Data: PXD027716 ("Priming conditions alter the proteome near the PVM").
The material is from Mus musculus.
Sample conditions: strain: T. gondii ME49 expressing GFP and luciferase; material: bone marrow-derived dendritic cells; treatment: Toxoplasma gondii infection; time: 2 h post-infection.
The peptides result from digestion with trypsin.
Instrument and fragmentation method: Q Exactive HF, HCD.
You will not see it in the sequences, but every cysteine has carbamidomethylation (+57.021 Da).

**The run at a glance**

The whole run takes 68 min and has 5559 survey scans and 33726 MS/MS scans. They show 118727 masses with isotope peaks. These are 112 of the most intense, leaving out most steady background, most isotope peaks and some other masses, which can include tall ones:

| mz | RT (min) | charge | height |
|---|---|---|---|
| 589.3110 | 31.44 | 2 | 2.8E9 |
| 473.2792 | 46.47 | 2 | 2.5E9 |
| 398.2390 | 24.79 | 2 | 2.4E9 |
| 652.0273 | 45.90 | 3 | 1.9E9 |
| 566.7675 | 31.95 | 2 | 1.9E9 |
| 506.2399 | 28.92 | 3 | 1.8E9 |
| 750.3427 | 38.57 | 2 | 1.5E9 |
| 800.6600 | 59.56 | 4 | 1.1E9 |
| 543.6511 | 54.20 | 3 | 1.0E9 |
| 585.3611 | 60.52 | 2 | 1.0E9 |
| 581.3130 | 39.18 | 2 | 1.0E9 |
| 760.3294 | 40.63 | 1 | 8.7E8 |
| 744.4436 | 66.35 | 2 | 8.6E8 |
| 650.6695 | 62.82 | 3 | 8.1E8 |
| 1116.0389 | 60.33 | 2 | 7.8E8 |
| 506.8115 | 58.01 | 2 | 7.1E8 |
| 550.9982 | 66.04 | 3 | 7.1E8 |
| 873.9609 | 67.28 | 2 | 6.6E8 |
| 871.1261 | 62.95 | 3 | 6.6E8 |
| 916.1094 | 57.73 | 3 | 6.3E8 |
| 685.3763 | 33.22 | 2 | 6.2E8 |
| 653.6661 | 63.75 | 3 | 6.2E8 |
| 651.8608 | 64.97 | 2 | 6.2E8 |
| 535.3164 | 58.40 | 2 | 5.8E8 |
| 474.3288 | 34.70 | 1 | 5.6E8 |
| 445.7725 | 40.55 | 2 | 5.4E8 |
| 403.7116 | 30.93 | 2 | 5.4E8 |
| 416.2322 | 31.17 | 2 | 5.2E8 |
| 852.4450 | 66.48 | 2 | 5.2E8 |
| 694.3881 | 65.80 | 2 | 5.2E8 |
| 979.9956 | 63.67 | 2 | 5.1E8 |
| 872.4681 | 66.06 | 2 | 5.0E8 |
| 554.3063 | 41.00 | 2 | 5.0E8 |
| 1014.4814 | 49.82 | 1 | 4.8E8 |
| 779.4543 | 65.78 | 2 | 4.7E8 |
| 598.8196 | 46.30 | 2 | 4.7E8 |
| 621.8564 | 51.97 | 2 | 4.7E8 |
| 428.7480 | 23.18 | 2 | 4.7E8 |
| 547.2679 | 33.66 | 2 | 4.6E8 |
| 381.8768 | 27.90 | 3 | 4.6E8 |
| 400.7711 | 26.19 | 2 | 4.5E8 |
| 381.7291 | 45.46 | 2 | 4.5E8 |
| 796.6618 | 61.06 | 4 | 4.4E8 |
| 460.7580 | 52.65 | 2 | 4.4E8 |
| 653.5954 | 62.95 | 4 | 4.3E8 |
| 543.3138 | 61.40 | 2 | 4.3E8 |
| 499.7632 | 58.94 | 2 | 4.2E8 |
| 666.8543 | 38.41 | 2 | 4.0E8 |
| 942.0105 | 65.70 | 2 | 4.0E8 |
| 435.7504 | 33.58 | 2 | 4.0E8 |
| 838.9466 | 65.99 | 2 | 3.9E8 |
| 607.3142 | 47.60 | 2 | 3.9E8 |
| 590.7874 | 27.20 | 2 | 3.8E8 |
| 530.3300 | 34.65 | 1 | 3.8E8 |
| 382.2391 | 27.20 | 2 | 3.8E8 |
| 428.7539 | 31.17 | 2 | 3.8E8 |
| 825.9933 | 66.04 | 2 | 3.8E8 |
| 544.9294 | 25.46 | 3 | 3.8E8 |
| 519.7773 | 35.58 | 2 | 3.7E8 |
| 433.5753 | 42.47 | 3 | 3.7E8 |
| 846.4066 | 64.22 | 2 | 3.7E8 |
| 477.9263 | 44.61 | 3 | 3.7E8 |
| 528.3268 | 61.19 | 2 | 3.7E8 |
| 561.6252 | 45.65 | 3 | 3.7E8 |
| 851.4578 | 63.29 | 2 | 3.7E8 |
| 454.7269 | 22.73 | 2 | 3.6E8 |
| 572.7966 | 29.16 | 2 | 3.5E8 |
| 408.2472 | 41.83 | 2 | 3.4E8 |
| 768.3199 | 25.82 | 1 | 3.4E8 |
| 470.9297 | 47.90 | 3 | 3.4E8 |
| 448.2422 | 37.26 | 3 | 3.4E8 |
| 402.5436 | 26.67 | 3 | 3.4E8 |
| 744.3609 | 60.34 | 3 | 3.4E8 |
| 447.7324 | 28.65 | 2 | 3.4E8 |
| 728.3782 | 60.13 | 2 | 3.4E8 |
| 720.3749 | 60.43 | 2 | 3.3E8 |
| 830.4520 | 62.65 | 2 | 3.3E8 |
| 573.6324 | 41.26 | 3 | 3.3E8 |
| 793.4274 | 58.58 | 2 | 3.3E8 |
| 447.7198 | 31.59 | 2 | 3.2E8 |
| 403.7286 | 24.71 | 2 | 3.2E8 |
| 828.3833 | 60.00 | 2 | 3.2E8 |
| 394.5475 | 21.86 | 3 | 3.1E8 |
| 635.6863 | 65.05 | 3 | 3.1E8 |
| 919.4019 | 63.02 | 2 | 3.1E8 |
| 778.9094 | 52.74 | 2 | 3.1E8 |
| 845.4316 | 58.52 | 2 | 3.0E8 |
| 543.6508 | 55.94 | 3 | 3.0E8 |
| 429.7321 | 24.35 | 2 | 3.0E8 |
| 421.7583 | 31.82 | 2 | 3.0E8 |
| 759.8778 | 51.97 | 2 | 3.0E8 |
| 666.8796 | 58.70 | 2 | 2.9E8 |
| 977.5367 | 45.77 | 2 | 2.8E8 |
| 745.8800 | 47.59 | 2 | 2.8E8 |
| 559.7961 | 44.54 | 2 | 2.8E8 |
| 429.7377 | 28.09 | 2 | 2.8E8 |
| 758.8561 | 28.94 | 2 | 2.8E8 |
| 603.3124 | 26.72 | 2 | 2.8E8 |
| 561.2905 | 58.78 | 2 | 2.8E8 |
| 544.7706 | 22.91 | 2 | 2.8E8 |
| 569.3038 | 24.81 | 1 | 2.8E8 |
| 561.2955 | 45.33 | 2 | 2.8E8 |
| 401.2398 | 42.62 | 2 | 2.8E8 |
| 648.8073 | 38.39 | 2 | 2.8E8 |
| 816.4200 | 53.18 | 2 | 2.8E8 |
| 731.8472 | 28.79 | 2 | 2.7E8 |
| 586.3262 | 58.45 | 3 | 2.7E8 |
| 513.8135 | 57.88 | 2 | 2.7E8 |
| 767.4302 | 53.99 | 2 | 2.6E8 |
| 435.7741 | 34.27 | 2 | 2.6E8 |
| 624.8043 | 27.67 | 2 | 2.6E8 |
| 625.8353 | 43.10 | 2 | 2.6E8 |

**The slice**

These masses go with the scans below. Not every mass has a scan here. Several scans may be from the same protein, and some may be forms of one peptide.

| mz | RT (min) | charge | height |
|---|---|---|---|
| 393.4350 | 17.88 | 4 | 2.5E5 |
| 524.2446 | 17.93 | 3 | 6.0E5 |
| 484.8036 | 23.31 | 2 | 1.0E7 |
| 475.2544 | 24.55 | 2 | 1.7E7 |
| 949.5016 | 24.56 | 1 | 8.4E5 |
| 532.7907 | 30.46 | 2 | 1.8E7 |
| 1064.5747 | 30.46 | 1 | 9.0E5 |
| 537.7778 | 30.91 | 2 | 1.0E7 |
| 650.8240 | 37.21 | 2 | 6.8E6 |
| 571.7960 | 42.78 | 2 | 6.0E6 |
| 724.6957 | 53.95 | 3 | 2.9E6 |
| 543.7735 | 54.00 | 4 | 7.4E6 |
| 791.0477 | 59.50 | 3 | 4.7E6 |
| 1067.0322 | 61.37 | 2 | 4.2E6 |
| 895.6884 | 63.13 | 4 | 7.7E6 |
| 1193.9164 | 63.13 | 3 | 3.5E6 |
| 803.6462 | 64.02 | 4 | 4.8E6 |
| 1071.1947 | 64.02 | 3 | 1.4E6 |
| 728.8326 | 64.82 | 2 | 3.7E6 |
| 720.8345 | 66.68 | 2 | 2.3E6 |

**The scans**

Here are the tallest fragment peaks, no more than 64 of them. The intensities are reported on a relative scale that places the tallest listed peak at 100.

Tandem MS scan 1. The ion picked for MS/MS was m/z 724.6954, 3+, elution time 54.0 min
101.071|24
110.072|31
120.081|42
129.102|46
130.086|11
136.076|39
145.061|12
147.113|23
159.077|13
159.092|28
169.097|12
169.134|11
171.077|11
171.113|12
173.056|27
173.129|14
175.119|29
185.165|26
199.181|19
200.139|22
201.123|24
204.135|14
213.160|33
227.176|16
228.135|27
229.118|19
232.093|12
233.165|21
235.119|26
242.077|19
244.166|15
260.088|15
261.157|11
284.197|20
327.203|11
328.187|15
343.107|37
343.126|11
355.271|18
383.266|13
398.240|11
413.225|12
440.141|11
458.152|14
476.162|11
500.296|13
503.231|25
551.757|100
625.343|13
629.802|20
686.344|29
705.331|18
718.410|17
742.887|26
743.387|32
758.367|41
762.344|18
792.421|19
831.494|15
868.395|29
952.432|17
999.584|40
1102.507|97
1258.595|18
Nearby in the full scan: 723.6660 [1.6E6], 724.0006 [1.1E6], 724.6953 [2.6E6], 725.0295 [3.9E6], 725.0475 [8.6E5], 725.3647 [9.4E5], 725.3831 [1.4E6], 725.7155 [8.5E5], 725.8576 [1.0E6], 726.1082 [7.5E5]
Top hit: DGSTDLVLIGVPHYYEHTR
Posterior probability: 99%
Peak annotations:
| m/z | ion |
|---|---|
| 110.072 | H immonium |
| 136.076 | Y immonium |
| 145.061 | a2 |
| 171.113 | int. IG |
| 173.056 | b2 |
| 175.119 | y1 |
| 185.165 | int. LV-CO |
| 199.181 | int. LI-CO |
| 201.123 | int. DL-CO |
| 213.160 | int. LV |
| 227.176 | int. LI |
| 229.118 | int. DL |
| 232.093 | a3 |
| 235.119 | int. PH |
| 242.077 | b3-H2O |
| 260.088 | b3 |
| 284.197 | int. LIG |
| 328.187 | int. DLV |
| 343.126 | b4-H2O |
| 383.266 | int. VLIG |
| 413.225 | y3 |
| 458.152 | b5-H2O |
| 476.162 | b5 |
| 503.231 | y7^2 |
| 551.757 | y8^2 |
| 629.802 | y10^2 |
| 686.344 | y11^2 |
| 705.331 | y5 |
| 742.887 | y12^2 |
| 743.387 | y12^2 isotope |
| 792.421 | y13^2 |
| 868.395 | y6 |
| 1102.507 | y8 |
| 1258.595 | y10 |
Further peaks fit a co-eluting peptide: CKDISSAVQANPALTELSLR [z=3] - y6 718.410, b7 762.344, y7 831.494, y9 999.584

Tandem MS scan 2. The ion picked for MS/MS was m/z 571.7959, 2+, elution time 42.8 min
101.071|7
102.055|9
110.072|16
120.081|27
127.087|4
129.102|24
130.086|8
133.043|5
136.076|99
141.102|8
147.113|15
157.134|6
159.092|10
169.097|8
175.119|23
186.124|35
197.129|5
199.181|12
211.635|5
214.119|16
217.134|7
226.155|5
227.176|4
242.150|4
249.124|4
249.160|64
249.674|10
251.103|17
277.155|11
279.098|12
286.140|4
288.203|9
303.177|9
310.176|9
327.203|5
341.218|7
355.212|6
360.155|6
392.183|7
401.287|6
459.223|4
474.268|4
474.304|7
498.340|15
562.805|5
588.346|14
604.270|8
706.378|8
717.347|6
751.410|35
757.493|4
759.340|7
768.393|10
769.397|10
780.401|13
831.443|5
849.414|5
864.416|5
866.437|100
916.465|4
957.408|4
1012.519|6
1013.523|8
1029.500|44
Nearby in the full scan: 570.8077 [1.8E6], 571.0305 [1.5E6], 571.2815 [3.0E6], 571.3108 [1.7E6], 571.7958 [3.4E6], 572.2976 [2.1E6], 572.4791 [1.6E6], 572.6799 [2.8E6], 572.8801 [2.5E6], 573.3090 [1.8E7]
Top hit: IYDYNSVIR
Posterior probability: 99%
Peak annotations:
| m/z | ion |
|---|---|
| 136.076 | Y immonium |
| 175.119 | y1 |
| 249.160 | a2 |
| 251.103 | int. YD-CO |
| 277.155 | b2 |
| 279.098 | int. YD |
| 288.203 | y2 |
| 392.183 | b3 |
| 474.304 | y4 |
| 588.346 | y5 |
| 751.410 | y6 |
| 849.414 | y7-NH3 |
| 866.437 | y7 |
| 1029.500 | y8 |

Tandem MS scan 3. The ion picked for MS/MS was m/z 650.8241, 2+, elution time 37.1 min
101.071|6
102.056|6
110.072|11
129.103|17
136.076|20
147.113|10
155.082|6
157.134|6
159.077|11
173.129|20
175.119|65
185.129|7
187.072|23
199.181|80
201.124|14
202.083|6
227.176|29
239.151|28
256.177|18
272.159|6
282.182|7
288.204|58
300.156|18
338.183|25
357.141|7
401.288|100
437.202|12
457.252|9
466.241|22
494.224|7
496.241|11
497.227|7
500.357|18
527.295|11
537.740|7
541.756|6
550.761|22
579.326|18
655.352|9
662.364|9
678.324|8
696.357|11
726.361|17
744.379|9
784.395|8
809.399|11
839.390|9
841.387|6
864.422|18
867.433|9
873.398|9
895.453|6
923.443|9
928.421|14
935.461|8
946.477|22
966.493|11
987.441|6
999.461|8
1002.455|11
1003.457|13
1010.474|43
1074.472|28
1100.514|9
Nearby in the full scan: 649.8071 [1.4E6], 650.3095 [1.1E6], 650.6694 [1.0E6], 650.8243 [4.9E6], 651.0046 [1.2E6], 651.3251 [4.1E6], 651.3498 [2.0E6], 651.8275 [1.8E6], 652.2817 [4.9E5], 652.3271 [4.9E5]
Top hit: LLSNM(+15.99)M(+15.99)LQYR
Posterior probability: 99%
Peak annotations:
| m/z | ion |
|---|---|
| 101.071 | Q immonium |
| 136.076 | Y immonium |
| 175.119 | y1 |
| 199.181 | a2 |
| 227.176 | b2 |
| 338.183 | y2 |
| 437.202 | y6^2 |
| 466.241 | y3 |
| 494.224 | y7^2 |
| 537.740 | y8^2 |
| 579.326 | y4 |
| 662.364 | y5-CH4SO |
| 726.361 | y5 |
| 809.399 | y6-CH4SO |
| 873.398 | y6 |
| 923.443 | y7-CH4SO |
| 987.441 | y7 |
| 1010.474 | y8-CH4SO |
| 1074.472 | y8 |

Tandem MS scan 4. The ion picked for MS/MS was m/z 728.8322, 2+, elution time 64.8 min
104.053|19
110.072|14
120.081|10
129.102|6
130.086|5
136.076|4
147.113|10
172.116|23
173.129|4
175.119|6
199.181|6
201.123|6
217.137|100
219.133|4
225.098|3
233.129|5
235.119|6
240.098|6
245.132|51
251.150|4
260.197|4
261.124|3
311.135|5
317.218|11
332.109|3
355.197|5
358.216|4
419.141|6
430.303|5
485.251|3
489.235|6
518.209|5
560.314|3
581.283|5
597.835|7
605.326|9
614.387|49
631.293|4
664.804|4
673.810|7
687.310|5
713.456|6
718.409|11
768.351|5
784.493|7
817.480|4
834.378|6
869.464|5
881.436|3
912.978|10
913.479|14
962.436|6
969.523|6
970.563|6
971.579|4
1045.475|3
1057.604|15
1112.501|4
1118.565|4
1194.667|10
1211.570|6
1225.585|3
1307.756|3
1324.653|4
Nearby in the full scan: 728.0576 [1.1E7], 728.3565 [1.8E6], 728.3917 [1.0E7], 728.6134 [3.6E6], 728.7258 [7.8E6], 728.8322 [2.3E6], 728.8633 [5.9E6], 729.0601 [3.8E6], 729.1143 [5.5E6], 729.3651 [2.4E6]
Top hit: FSLM(+15.99)QFSDYFR
Posterior probability: 90%
Peak annotations:
| m/z | ion |
|---|---|
| 104.053 | M immonium |
| 120.081 | F immonium |
| 136.076 | Y immonium |
| 175.119 | y1 |
| 485.251 | y3 |
| 687.310 | y5 |
| 834.378 | y6 |
| 962.436 | y7 |
| 1045.475 | y8-CH4SO |
Further peaks fit a co-eluting peptide: MLISSEDVLHSWAVPSLGLK [z=3] - y1 147.113, b2 245.132, y2 260.197, y3 317.218, b3 358.216, y4 430.303, y6 614.387, y7 713.456, y8 784.493, y10 1057.604, y11 1194.667, y12 1307.756

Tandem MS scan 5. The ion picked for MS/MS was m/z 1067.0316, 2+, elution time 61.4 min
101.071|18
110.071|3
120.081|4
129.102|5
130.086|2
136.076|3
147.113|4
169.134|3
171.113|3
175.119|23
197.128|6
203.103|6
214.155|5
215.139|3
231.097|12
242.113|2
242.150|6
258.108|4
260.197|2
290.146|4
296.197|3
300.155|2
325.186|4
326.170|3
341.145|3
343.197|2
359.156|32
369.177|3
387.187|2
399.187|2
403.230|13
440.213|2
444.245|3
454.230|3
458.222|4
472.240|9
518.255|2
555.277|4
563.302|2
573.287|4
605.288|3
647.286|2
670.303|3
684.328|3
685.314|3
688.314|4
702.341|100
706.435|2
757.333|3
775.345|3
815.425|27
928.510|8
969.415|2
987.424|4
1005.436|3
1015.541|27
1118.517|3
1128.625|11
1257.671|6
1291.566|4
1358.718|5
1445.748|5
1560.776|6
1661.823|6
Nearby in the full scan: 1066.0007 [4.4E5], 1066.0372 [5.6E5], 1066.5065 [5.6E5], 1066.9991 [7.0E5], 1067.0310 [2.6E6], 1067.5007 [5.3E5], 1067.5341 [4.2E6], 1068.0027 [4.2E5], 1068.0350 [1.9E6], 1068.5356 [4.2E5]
Top hit: TEQLTDSTEISLLPSDIDR
Posterior probability: 99%
Peak annotations:
| m/z | ion |
|---|---|
| 101.071 | Q immonium |
| 175.119 | y1 |
| 197.128 | int. LT-H2O |
| 203.103 | a2 |
| 214.155 | int. QL-CO |
| 215.139 | int. LT |
| 231.097 | b2 |
| 242.150 | int. QL |
| 258.108 | int. EQ |
| 290.146 | y2 |
| 325.186 | int. QLT-H2O |
| 341.145 | b3-H2O |
| 343.197 | int. QLT |
| 359.156 | b3 |
| 403.230 | y3 |
| 444.245 | a4 |
| 454.230 | b4-H2O |
| 458.222 | int. QLTD |
| 472.240 | b4 |
| 518.255 | y4 |
| 555.277 | b5-H2O |
| 573.287 | b5 |
| 605.288 | y5 |
| 670.303 | b6-H2O |
| 684.328 | y6-H2O |
| 685.314 | y6-NH3 |
| 688.314 | b6 |
| 702.341 | y6 |
| 757.333 | b7-H2O |
| 775.345 | b7 |
| 815.425 | y7 |
| 928.510 | y8 |
| 987.424 | b9-H2O |
| 1005.436 | b9 |
| 1015.541 | y9 |
| 1118.517 | b10 |
| 1128.625 | y10 |
| 1257.671 | y11 |
| 1358.718 | y12 |
| 1445.748 | y13 |
| 1560.776 | y14 |
| 1661.823 | y15 |
Further peaks fit a co-eluting peptide: LGESVQDLSSFDEYSSELK [z=2] - y1 147.113, b2 171.113, y2 260.197, b3 300.155, b4 387.187, y5 563.302, y11 1291.566

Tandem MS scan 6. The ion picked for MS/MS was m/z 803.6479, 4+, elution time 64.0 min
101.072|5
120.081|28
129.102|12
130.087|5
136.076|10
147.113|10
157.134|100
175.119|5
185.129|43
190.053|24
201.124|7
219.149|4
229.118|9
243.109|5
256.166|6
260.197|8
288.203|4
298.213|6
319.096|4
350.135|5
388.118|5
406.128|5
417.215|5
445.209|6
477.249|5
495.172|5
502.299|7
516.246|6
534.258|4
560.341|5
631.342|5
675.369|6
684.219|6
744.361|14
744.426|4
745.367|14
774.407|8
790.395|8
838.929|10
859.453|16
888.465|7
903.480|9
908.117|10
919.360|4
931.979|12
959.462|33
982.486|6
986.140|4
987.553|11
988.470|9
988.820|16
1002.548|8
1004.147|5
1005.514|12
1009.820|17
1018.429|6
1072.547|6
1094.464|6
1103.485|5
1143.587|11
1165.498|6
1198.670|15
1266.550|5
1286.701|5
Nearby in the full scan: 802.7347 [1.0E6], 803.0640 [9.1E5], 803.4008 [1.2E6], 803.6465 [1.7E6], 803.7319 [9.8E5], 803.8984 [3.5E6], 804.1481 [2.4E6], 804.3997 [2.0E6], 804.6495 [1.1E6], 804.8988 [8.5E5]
Top hit: AIASM(+15.99)PSHEYVFSVENFDALKDIENQLK
Posterior probability: 99%
Peak annotations:
| m/z | ion |
|---|---|
| 101.072 | Q immonium |
| 120.081 | F immonium |
| 129.102 | y1-H2O |
| 130.087 | y1-NH3 |
| 136.076 | Y immonium |
| 147.113 | y1 |
| 157.134 | a2 |
| 185.129 | b2 |
| 201.124 | int. VE-CO |
| 229.118 | int. VE |
| 243.109 | int. NQ |
| 256.166 | b3 |
| 260.197 | y2 |
| 502.299 | y4 |
| 631.342 | y5 |
| 744.426 | y6 |
| 774.407 | y13^2 |
| 838.929 | y14^2 |
| 859.453 | y7 |
| 888.465 | y15^2 |
| 908.117 | y23^3 |
| 931.979 | y16^2 |
| 986.140 | y25^3 |
| 987.553 | y8 |
| 1005.514 | y17^2 |
| 1009.820 | y26^3 |
| 1103.485 | b10 |
| 1286.701 | y11 |

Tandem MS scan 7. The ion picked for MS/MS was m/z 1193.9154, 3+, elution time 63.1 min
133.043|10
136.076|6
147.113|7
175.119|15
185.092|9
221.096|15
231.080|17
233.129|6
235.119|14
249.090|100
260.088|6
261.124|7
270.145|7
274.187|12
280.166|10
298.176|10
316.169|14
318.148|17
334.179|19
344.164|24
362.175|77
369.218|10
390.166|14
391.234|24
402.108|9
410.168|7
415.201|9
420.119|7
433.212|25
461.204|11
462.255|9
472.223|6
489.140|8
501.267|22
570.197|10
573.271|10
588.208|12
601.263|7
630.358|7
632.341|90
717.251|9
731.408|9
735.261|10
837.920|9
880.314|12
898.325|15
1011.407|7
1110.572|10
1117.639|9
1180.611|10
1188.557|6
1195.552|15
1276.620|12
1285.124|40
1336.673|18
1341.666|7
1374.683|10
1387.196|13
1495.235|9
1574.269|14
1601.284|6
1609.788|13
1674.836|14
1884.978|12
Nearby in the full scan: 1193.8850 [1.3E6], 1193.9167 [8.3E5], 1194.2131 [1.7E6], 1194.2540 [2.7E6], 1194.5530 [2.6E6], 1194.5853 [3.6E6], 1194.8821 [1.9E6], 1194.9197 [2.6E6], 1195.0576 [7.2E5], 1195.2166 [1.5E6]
Top hit: M(+15.99)TIAGTTDTPTDVTHHPIPSEEDINFILNEVR
Posterior probability: 90%
Peak annotations:
| m/z | ion |
|---|---|
| 175.119 | y1 |
| 185.092 | b2-CH4SO |
| 221.096 | a2 |
| 231.080 | b2-H2O |
| 235.119 | int. HP |
| 249.090 | b2 |
| 274.187 | y2 |
| 298.176 | b3-CH4SO |
| 334.179 | a3 |
| 344.164 | b3-H2O |
| 362.175 | b3 |
| 415.201 | b4-H2O |
| 433.212 | b4 |
| 472.223 | b5-H2O |
| 573.271 | b6-H2O |
| 630.358 | y5 |
| 837.920 | y14^2 |
| 1117.639 | y9 |
| 1336.673 | y23^2 |
| 1387.196 | y24^2 |
| 1495.235 | y26^2 |
| 1574.269 | y28^2 |
| 1601.284 | y29-NH3^2 |
| 1609.788 | y29^2 |
| 1674.836 | y14 |
| 1884.978 | y16 |
Further peaks fit a co-eluting peptide: DGSCSVEYIPYEAGTYSLNVTYGGHQVPGSPFK [z=3] - y1 147.113, b3 260.088, y3 391.234, b4 420.119, y6 632.341, y7 731.408, b7 735.261, b8 898.325, b9 1011.407, y11 1110.572, y13 1374.683

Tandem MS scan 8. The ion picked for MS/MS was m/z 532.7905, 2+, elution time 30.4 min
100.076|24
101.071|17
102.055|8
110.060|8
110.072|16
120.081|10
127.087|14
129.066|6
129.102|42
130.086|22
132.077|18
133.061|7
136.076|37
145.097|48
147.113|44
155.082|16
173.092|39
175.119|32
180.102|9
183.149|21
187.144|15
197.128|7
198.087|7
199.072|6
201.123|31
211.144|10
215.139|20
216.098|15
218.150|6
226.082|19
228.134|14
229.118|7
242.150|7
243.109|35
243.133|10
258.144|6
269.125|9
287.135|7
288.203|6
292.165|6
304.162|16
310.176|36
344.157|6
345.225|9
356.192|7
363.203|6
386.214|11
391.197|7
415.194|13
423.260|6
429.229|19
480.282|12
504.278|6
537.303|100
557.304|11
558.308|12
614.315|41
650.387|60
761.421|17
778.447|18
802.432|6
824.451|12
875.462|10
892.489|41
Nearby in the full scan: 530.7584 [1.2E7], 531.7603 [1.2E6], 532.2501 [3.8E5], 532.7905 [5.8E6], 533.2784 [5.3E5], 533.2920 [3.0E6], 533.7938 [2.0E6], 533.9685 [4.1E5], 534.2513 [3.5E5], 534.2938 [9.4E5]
Top hit: ATNQIGGLYK
Posterior probability: 99%
Peak annotations:
| m/z | ion |
|---|---|
| 101.071 | Q immonium |
| 129.102 | y1-H2O |
| 130.086 | y1-NH3 |
| 136.076 | Y immonium |
| 145.097 | a2 |
| 147.113 | y1 |
| 155.082 | b2-H2O |
| 173.092 | b2 |
| 198.087 | int. TN-H2O |
| 216.098 | int. TN |
| 228.134 | int. IGG |
| 242.150 | int. QI |
| 243.109 | int. NQ |
| 269.125 | b3-H2O |
| 287.135 | b3 |
| 292.165 | y2-H2O |
| 310.176 | y2 |
| 344.157 | int. TNQ |
| 356.192 | int. NQI |
| 391.197 | int. GGLY |
| 415.194 | b4 |
| 423.260 | y3 |
| 480.282 | y4 |
| 537.303 | y5 |
| 650.387 | y6 |
| 761.421 | y7-NH3 |
| 778.447 | y7 |
| 875.462 | y8-NH3 |
| 892.489 | y8 |

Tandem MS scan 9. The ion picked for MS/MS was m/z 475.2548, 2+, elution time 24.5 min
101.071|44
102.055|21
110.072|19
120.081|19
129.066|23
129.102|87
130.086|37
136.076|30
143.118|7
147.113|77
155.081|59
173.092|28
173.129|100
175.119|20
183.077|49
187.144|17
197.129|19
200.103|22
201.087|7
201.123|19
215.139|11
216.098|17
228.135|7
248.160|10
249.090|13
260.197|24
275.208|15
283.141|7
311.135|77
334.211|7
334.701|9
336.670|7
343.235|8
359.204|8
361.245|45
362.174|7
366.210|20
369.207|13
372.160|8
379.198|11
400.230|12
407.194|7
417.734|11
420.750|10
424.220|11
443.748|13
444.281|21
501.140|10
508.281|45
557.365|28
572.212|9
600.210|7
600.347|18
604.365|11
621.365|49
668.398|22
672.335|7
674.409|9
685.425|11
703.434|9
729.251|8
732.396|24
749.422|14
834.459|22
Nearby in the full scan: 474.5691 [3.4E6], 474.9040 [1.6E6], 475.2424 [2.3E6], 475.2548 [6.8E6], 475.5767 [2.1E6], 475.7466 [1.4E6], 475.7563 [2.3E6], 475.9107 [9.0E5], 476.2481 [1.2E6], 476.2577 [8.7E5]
Top hit: EAQLM(+15.99)TLK
Posterior probability: 99%
Peak annotations:
| m/z | ion |
|---|---|
| 101.071 | Q immonium |
| 102.055 | a1 |
| 129.102 | y1-H2O |
| 130.086 | y1-NH3 |
| 147.113 | y1 |
| 173.092 | a2 |
| 183.077 | b2-H2O |
| 201.087 | b2 |
| 260.197 | y2 |
| 311.135 | b3-H2O |
| 343.235 | y3-H2O |
| 361.245 | y3 |
| 362.174 | int. LM(+15.99)T |
| 366.210 | y6-H2O^2 |
| 424.220 | b4-H2O |
| 444.281 | y4-CH4SO |
| 508.281 | y4 |
| 557.365 | y5-CH4SO |
| 621.365 | y5 |
| 685.425 | y6-CH4SO |
| 732.396 | y6-NH3 |
| 749.422 | y6 |

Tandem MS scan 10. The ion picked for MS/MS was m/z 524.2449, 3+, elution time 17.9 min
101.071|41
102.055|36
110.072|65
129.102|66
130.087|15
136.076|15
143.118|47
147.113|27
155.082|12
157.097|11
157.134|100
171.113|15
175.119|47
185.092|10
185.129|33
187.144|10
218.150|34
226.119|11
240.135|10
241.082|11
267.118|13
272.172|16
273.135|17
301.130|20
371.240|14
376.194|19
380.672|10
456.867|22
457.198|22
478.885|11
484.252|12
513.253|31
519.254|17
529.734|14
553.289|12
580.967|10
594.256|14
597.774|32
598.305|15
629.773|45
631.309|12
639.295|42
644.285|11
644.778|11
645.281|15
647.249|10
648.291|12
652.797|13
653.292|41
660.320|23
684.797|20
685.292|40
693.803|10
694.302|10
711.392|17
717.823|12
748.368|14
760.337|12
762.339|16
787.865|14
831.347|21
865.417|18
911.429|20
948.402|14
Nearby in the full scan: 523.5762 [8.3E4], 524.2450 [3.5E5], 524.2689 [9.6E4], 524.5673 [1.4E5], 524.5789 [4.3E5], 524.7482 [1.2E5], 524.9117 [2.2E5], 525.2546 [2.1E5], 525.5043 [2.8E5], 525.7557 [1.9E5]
Top hit: ALQAEM(+15.99)NHFHSNR
Posterior probability: 99%
Peak annotations:
| m/z | ion |
|---|---|
| 101.071 | Q immonium |
| 102.055 | E immonium |
| 110.072 | H immonium |
| 157.134 | a2 |
| 175.119 | y1 |
| 185.129 | b2 |
| 376.194 | y3 |
| 513.253 | y4 |
| 594.256 | y9^2 |
| 597.774 | y10-CH4SO^2 |
| 629.773 | y10^2 |
| 660.320 | y5 |
| 684.797 | y11-H2O^2 |
| 685.292 | y11-NH3^2 |
| 693.803 | y11^2 |
| 694.302 | y11^2 isotope |
| 911.429 | y7 |

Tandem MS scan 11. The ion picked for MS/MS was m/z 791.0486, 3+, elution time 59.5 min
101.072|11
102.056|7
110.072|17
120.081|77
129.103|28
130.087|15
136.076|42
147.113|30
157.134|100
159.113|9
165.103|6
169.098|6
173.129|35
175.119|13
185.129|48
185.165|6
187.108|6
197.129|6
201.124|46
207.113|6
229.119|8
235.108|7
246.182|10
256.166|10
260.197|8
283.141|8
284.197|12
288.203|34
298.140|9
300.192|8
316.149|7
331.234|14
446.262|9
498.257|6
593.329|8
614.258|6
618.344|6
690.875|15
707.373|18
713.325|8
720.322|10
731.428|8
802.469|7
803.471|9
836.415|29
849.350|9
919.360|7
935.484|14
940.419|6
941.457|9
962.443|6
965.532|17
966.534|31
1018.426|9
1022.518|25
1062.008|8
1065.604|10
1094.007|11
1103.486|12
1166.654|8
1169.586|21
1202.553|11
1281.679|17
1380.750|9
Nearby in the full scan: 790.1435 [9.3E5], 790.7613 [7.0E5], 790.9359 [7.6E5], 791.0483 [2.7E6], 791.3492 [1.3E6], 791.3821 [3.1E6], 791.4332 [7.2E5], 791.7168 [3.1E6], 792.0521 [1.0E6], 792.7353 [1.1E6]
Relative to scan 6, the neutral mass is about 840.44 Da lighter. The peaks in common include that scan's b2, b3, b10, y1 and y2. Shifted by that mass: scan 6's y11 to 446.262 (y4 here).
Top hit: AIASM(+15.99)PSHEYVFSVENFDALK
Posterior probability: 99%
Peak annotations:
| m/z | ion |
|---|---|
| 102.056 | E immonium |
| 110.072 | H immonium |
| 120.081 | F immonium |
| 129.103 | y1-H2O |
| 130.087 | y1-NH3 |
| 136.076 | Y immonium |
| 147.113 | y1 |
| 157.134 | a2 |
| 159.113 | int. SV-CO |
| 169.098 | int. SV-H2O |
| 185.129 | b2 |
| 187.108 | int. SV |
| 201.124 | int. VE-CO |
| 207.113 | int. FS-CO |
| 229.119 | int. VE |
| 235.108 | int. FS |
| 256.166 | b3 |
| 260.197 | y2 |
| 298.140 | int. SVE-H2O |
| 316.149 | int. SVE |
| 331.234 | y3 |
| 446.262 | y4 |
| 593.329 | y5 |
| 614.258 | int. PSHEY |
| 707.373 | y6 |
| 713.325 | int. PSHEYV |
| 836.415 | y7 |
| 935.484 | y8 |
| 940.419 | b9 |
| 941.457 | y16^2 |
| 1022.518 | y9 |
| 1062.008 | y19-CH4SO^2 |
| 1094.007 | y19^2 |
| 1103.486 | b10 |
| 1169.586 | y10 |
| 1202.553 | b11 |

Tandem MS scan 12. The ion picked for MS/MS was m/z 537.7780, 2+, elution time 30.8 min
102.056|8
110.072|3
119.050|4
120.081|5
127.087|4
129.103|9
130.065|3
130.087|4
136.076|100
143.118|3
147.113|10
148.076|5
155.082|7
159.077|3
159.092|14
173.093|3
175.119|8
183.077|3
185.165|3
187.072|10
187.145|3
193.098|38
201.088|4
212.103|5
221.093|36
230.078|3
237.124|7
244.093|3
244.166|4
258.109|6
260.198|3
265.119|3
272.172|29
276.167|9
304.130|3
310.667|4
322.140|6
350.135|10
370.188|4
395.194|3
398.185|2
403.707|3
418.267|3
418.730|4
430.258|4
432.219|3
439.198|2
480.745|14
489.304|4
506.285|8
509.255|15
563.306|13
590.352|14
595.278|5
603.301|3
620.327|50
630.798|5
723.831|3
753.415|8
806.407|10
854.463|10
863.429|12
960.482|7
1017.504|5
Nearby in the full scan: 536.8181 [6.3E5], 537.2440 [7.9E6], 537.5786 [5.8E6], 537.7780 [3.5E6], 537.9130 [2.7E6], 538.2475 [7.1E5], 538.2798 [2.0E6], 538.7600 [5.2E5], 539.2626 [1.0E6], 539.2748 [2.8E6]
Top hit: GYTYTASAIK
Posterior probability: 99%
Peak annotations:
| m/z | ion |
|---|---|
| 129.103 | y1-H2O |
| 130.087 | y1-NH3 |
| 136.076 | Y immonium |
| 147.113 | y1 |
| 155.082 | int. TA-H2O |
| 159.077 | int. AS |
| 173.093 | int. TA |
| 193.098 | a2 |
| 221.093 | b2 |
| 237.124 | int. YT-CO |
| 260.198 | y2 |
| 265.119 | int. YT |
| 304.130 | b3-H2O |
| 322.140 | b3 |
| 418.267 | y4 |
| 418.730 | y8-H2O^2 |
| 489.304 | y5 |
| 590.352 | y6 |
| 753.415 | y7 |
| 854.463 | y8 |

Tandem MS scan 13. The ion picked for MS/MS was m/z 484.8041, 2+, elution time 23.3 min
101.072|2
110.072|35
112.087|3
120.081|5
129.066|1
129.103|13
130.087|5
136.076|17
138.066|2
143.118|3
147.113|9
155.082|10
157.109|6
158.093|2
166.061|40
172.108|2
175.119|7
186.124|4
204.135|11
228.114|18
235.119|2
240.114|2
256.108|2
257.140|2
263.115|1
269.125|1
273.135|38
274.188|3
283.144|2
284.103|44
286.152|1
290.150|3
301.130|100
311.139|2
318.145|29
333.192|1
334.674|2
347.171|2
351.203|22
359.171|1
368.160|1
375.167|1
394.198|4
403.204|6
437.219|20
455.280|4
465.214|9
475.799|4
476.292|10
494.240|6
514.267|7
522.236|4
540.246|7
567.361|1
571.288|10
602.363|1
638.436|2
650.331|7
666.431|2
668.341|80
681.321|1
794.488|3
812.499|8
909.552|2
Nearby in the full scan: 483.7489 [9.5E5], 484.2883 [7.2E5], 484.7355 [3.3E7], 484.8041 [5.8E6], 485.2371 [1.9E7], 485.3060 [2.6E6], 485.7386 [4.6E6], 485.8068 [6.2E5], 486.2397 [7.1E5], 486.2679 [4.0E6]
Top hit: RPILSVQR
Posterior probability: 90%
Peak annotations:
| m/z | ion |
|---|---|
| 101.072 | Q immonium |
| 112.087 | R-NH3 immonium |
| 157.109 | y1-H2O |
| 158.093 | y1-NH3 |
| 175.119 | y1 |
| 286.152 | y2-NH3 |
| 475.799 | parent-H2O^2 |
| 476.292 | parent-NH3^2 |
| 567.361 | b5 |
| 602.363 | y5 |
| 638.436 | a6 |
| 666.431 | b6 |
| 794.488 | b7 |
| 812.499 | y7 |
Further peaks fit a co-eluting peptide: YHPGYFGK [z=2] - y1 147.113, y2 204.135, b2 301.130, y3 351.203, y4 514.267, y5 571.288, y6 668.341

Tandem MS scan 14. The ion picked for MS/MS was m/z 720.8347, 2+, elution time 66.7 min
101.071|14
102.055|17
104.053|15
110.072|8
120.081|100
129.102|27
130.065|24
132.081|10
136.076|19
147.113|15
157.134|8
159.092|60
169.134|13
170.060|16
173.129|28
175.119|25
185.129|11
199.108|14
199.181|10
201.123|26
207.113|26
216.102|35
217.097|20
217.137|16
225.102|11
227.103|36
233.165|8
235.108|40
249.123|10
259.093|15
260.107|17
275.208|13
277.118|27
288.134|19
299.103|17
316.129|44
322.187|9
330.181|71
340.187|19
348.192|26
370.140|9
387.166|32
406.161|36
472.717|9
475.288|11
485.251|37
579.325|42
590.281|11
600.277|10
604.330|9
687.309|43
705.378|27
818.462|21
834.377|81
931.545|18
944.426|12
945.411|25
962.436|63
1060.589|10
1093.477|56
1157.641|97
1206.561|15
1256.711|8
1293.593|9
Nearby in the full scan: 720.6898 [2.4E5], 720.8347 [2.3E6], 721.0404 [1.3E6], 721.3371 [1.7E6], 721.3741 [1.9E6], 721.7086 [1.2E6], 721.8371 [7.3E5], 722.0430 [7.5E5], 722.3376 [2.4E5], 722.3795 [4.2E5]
Relative to scan 4, the neutral mass is about 15.99 Da lighter. Shared peaks include scan 4's y1, y3, y5, y6 and y7.
Top hit: FSLMQFSDYFR
Posterior probability: 99%
Peak annotations:
| m/z | ion |
|---|---|
| 101.071 | Q immonium |
| 104.053 | M immonium |
| 120.081 | F immonium |
| 136.076 | Y immonium |
| 173.129 | int. SL-CO |
| 175.119 | y1 |
| 201.123 | int. SL |
| 207.113 | a2 |
| 217.097 | b2-H2O |
| 235.108 | b2 |
| 260.107 | int. MQ |
| 322.187 | y2 |
| 330.181 | b3-H2O |
| 348.192 | b3 |
| 472.717 | y7-H2O^2 |
| 485.251 | y3 |
| 600.277 | y4 |
| 687.309 | y5 |
| 834.377 | y6 |
| 944.426 | y7-H2O |
| 945.411 | y7-NH3 |
| 962.436 | y7 |
| 1093.477 | y8 |
| 1206.561 | y9 |
| 1293.593 | y10 |

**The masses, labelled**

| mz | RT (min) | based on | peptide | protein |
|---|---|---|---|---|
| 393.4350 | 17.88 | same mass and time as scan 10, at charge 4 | ALQAEM(+15.99)NHFHSNR | Snx9 |
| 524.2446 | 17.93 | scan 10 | ALQAEM(+15.99)NHFHSNR | Snx9 |
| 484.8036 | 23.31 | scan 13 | RPILSVQR | Tmem104 |
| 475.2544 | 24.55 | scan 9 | EAQLM(+15.99)TLK | Gpd2 |
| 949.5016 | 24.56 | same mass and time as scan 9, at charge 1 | EAQLM(+15.99)TLK | Gpd2 |
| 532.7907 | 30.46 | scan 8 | ATNQIGGLYK | Itgax |
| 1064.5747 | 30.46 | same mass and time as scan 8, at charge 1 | ATNQIGGLYK | Itgax |
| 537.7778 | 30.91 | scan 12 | GYTYTASAIK | Itgax |
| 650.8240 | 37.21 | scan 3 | LLSNM(+15.99)M(+15.99)LQYR | Psmb8 |
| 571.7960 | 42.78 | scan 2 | IYDYNSVIR | Snx9 |
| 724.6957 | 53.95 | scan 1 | DGSTDLVLIGVPHYYEHTR | Itgax (or a close relative) |
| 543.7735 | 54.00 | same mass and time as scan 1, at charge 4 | DGSTDLVLIGVPHYYEHTR | Itgax (or a close relative) |
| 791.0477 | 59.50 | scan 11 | AIASM(+15.99)PSHEYVFSVENFDALK | Itgax |
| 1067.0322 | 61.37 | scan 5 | TEQLTDSTEISLLPSDIDR | Gpd2 |
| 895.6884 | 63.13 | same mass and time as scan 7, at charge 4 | M(+15.99)TIAGTTDTPTDVTHHPIPSEEDINFILNEVR | Gpd2 |
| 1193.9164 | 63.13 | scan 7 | M(+15.99)TIAGTTDTPTDVTHHPIPSEEDINFILNEVR | Gpd2 |
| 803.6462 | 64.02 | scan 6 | AIASM(+15.99)PSHEYVFSVENFDALKDIENQLK | Itgax |
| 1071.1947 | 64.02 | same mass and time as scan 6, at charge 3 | AIASM(+15.99)PSHEYVFSVENFDALKDIENQLK | Itgax |
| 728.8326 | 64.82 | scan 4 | FSLM(+15.99)QFSDYFR | Itgax |
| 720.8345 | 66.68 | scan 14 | FSLMQFSDYFR | Itgax |

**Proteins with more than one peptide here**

- Scans 1, 4, 6, 8, 11, 12 and 14: 6 peptides of Integrin alpha-X (Itgax, Q9QXH4). These scans cover residues 59-68, 189-199, 225-234, 304-331 and 471-489 of its 1169 residues. 1 of the peptides could also come from a close relative.
- Scans 2 and 10: 2 peptides of Sorting nexin-9 (Snx9, Q91VH2). These scans cover residues 547-568 of its 595 residues.
- Scans 5, 7 and 9: 3 peptides of Glycerol-3-phosphate dehydrogenase, mitochondrial (Gpd2, Q64521). These scans cover residues 58-65, 349-380 and 609-627 of its 727 residues.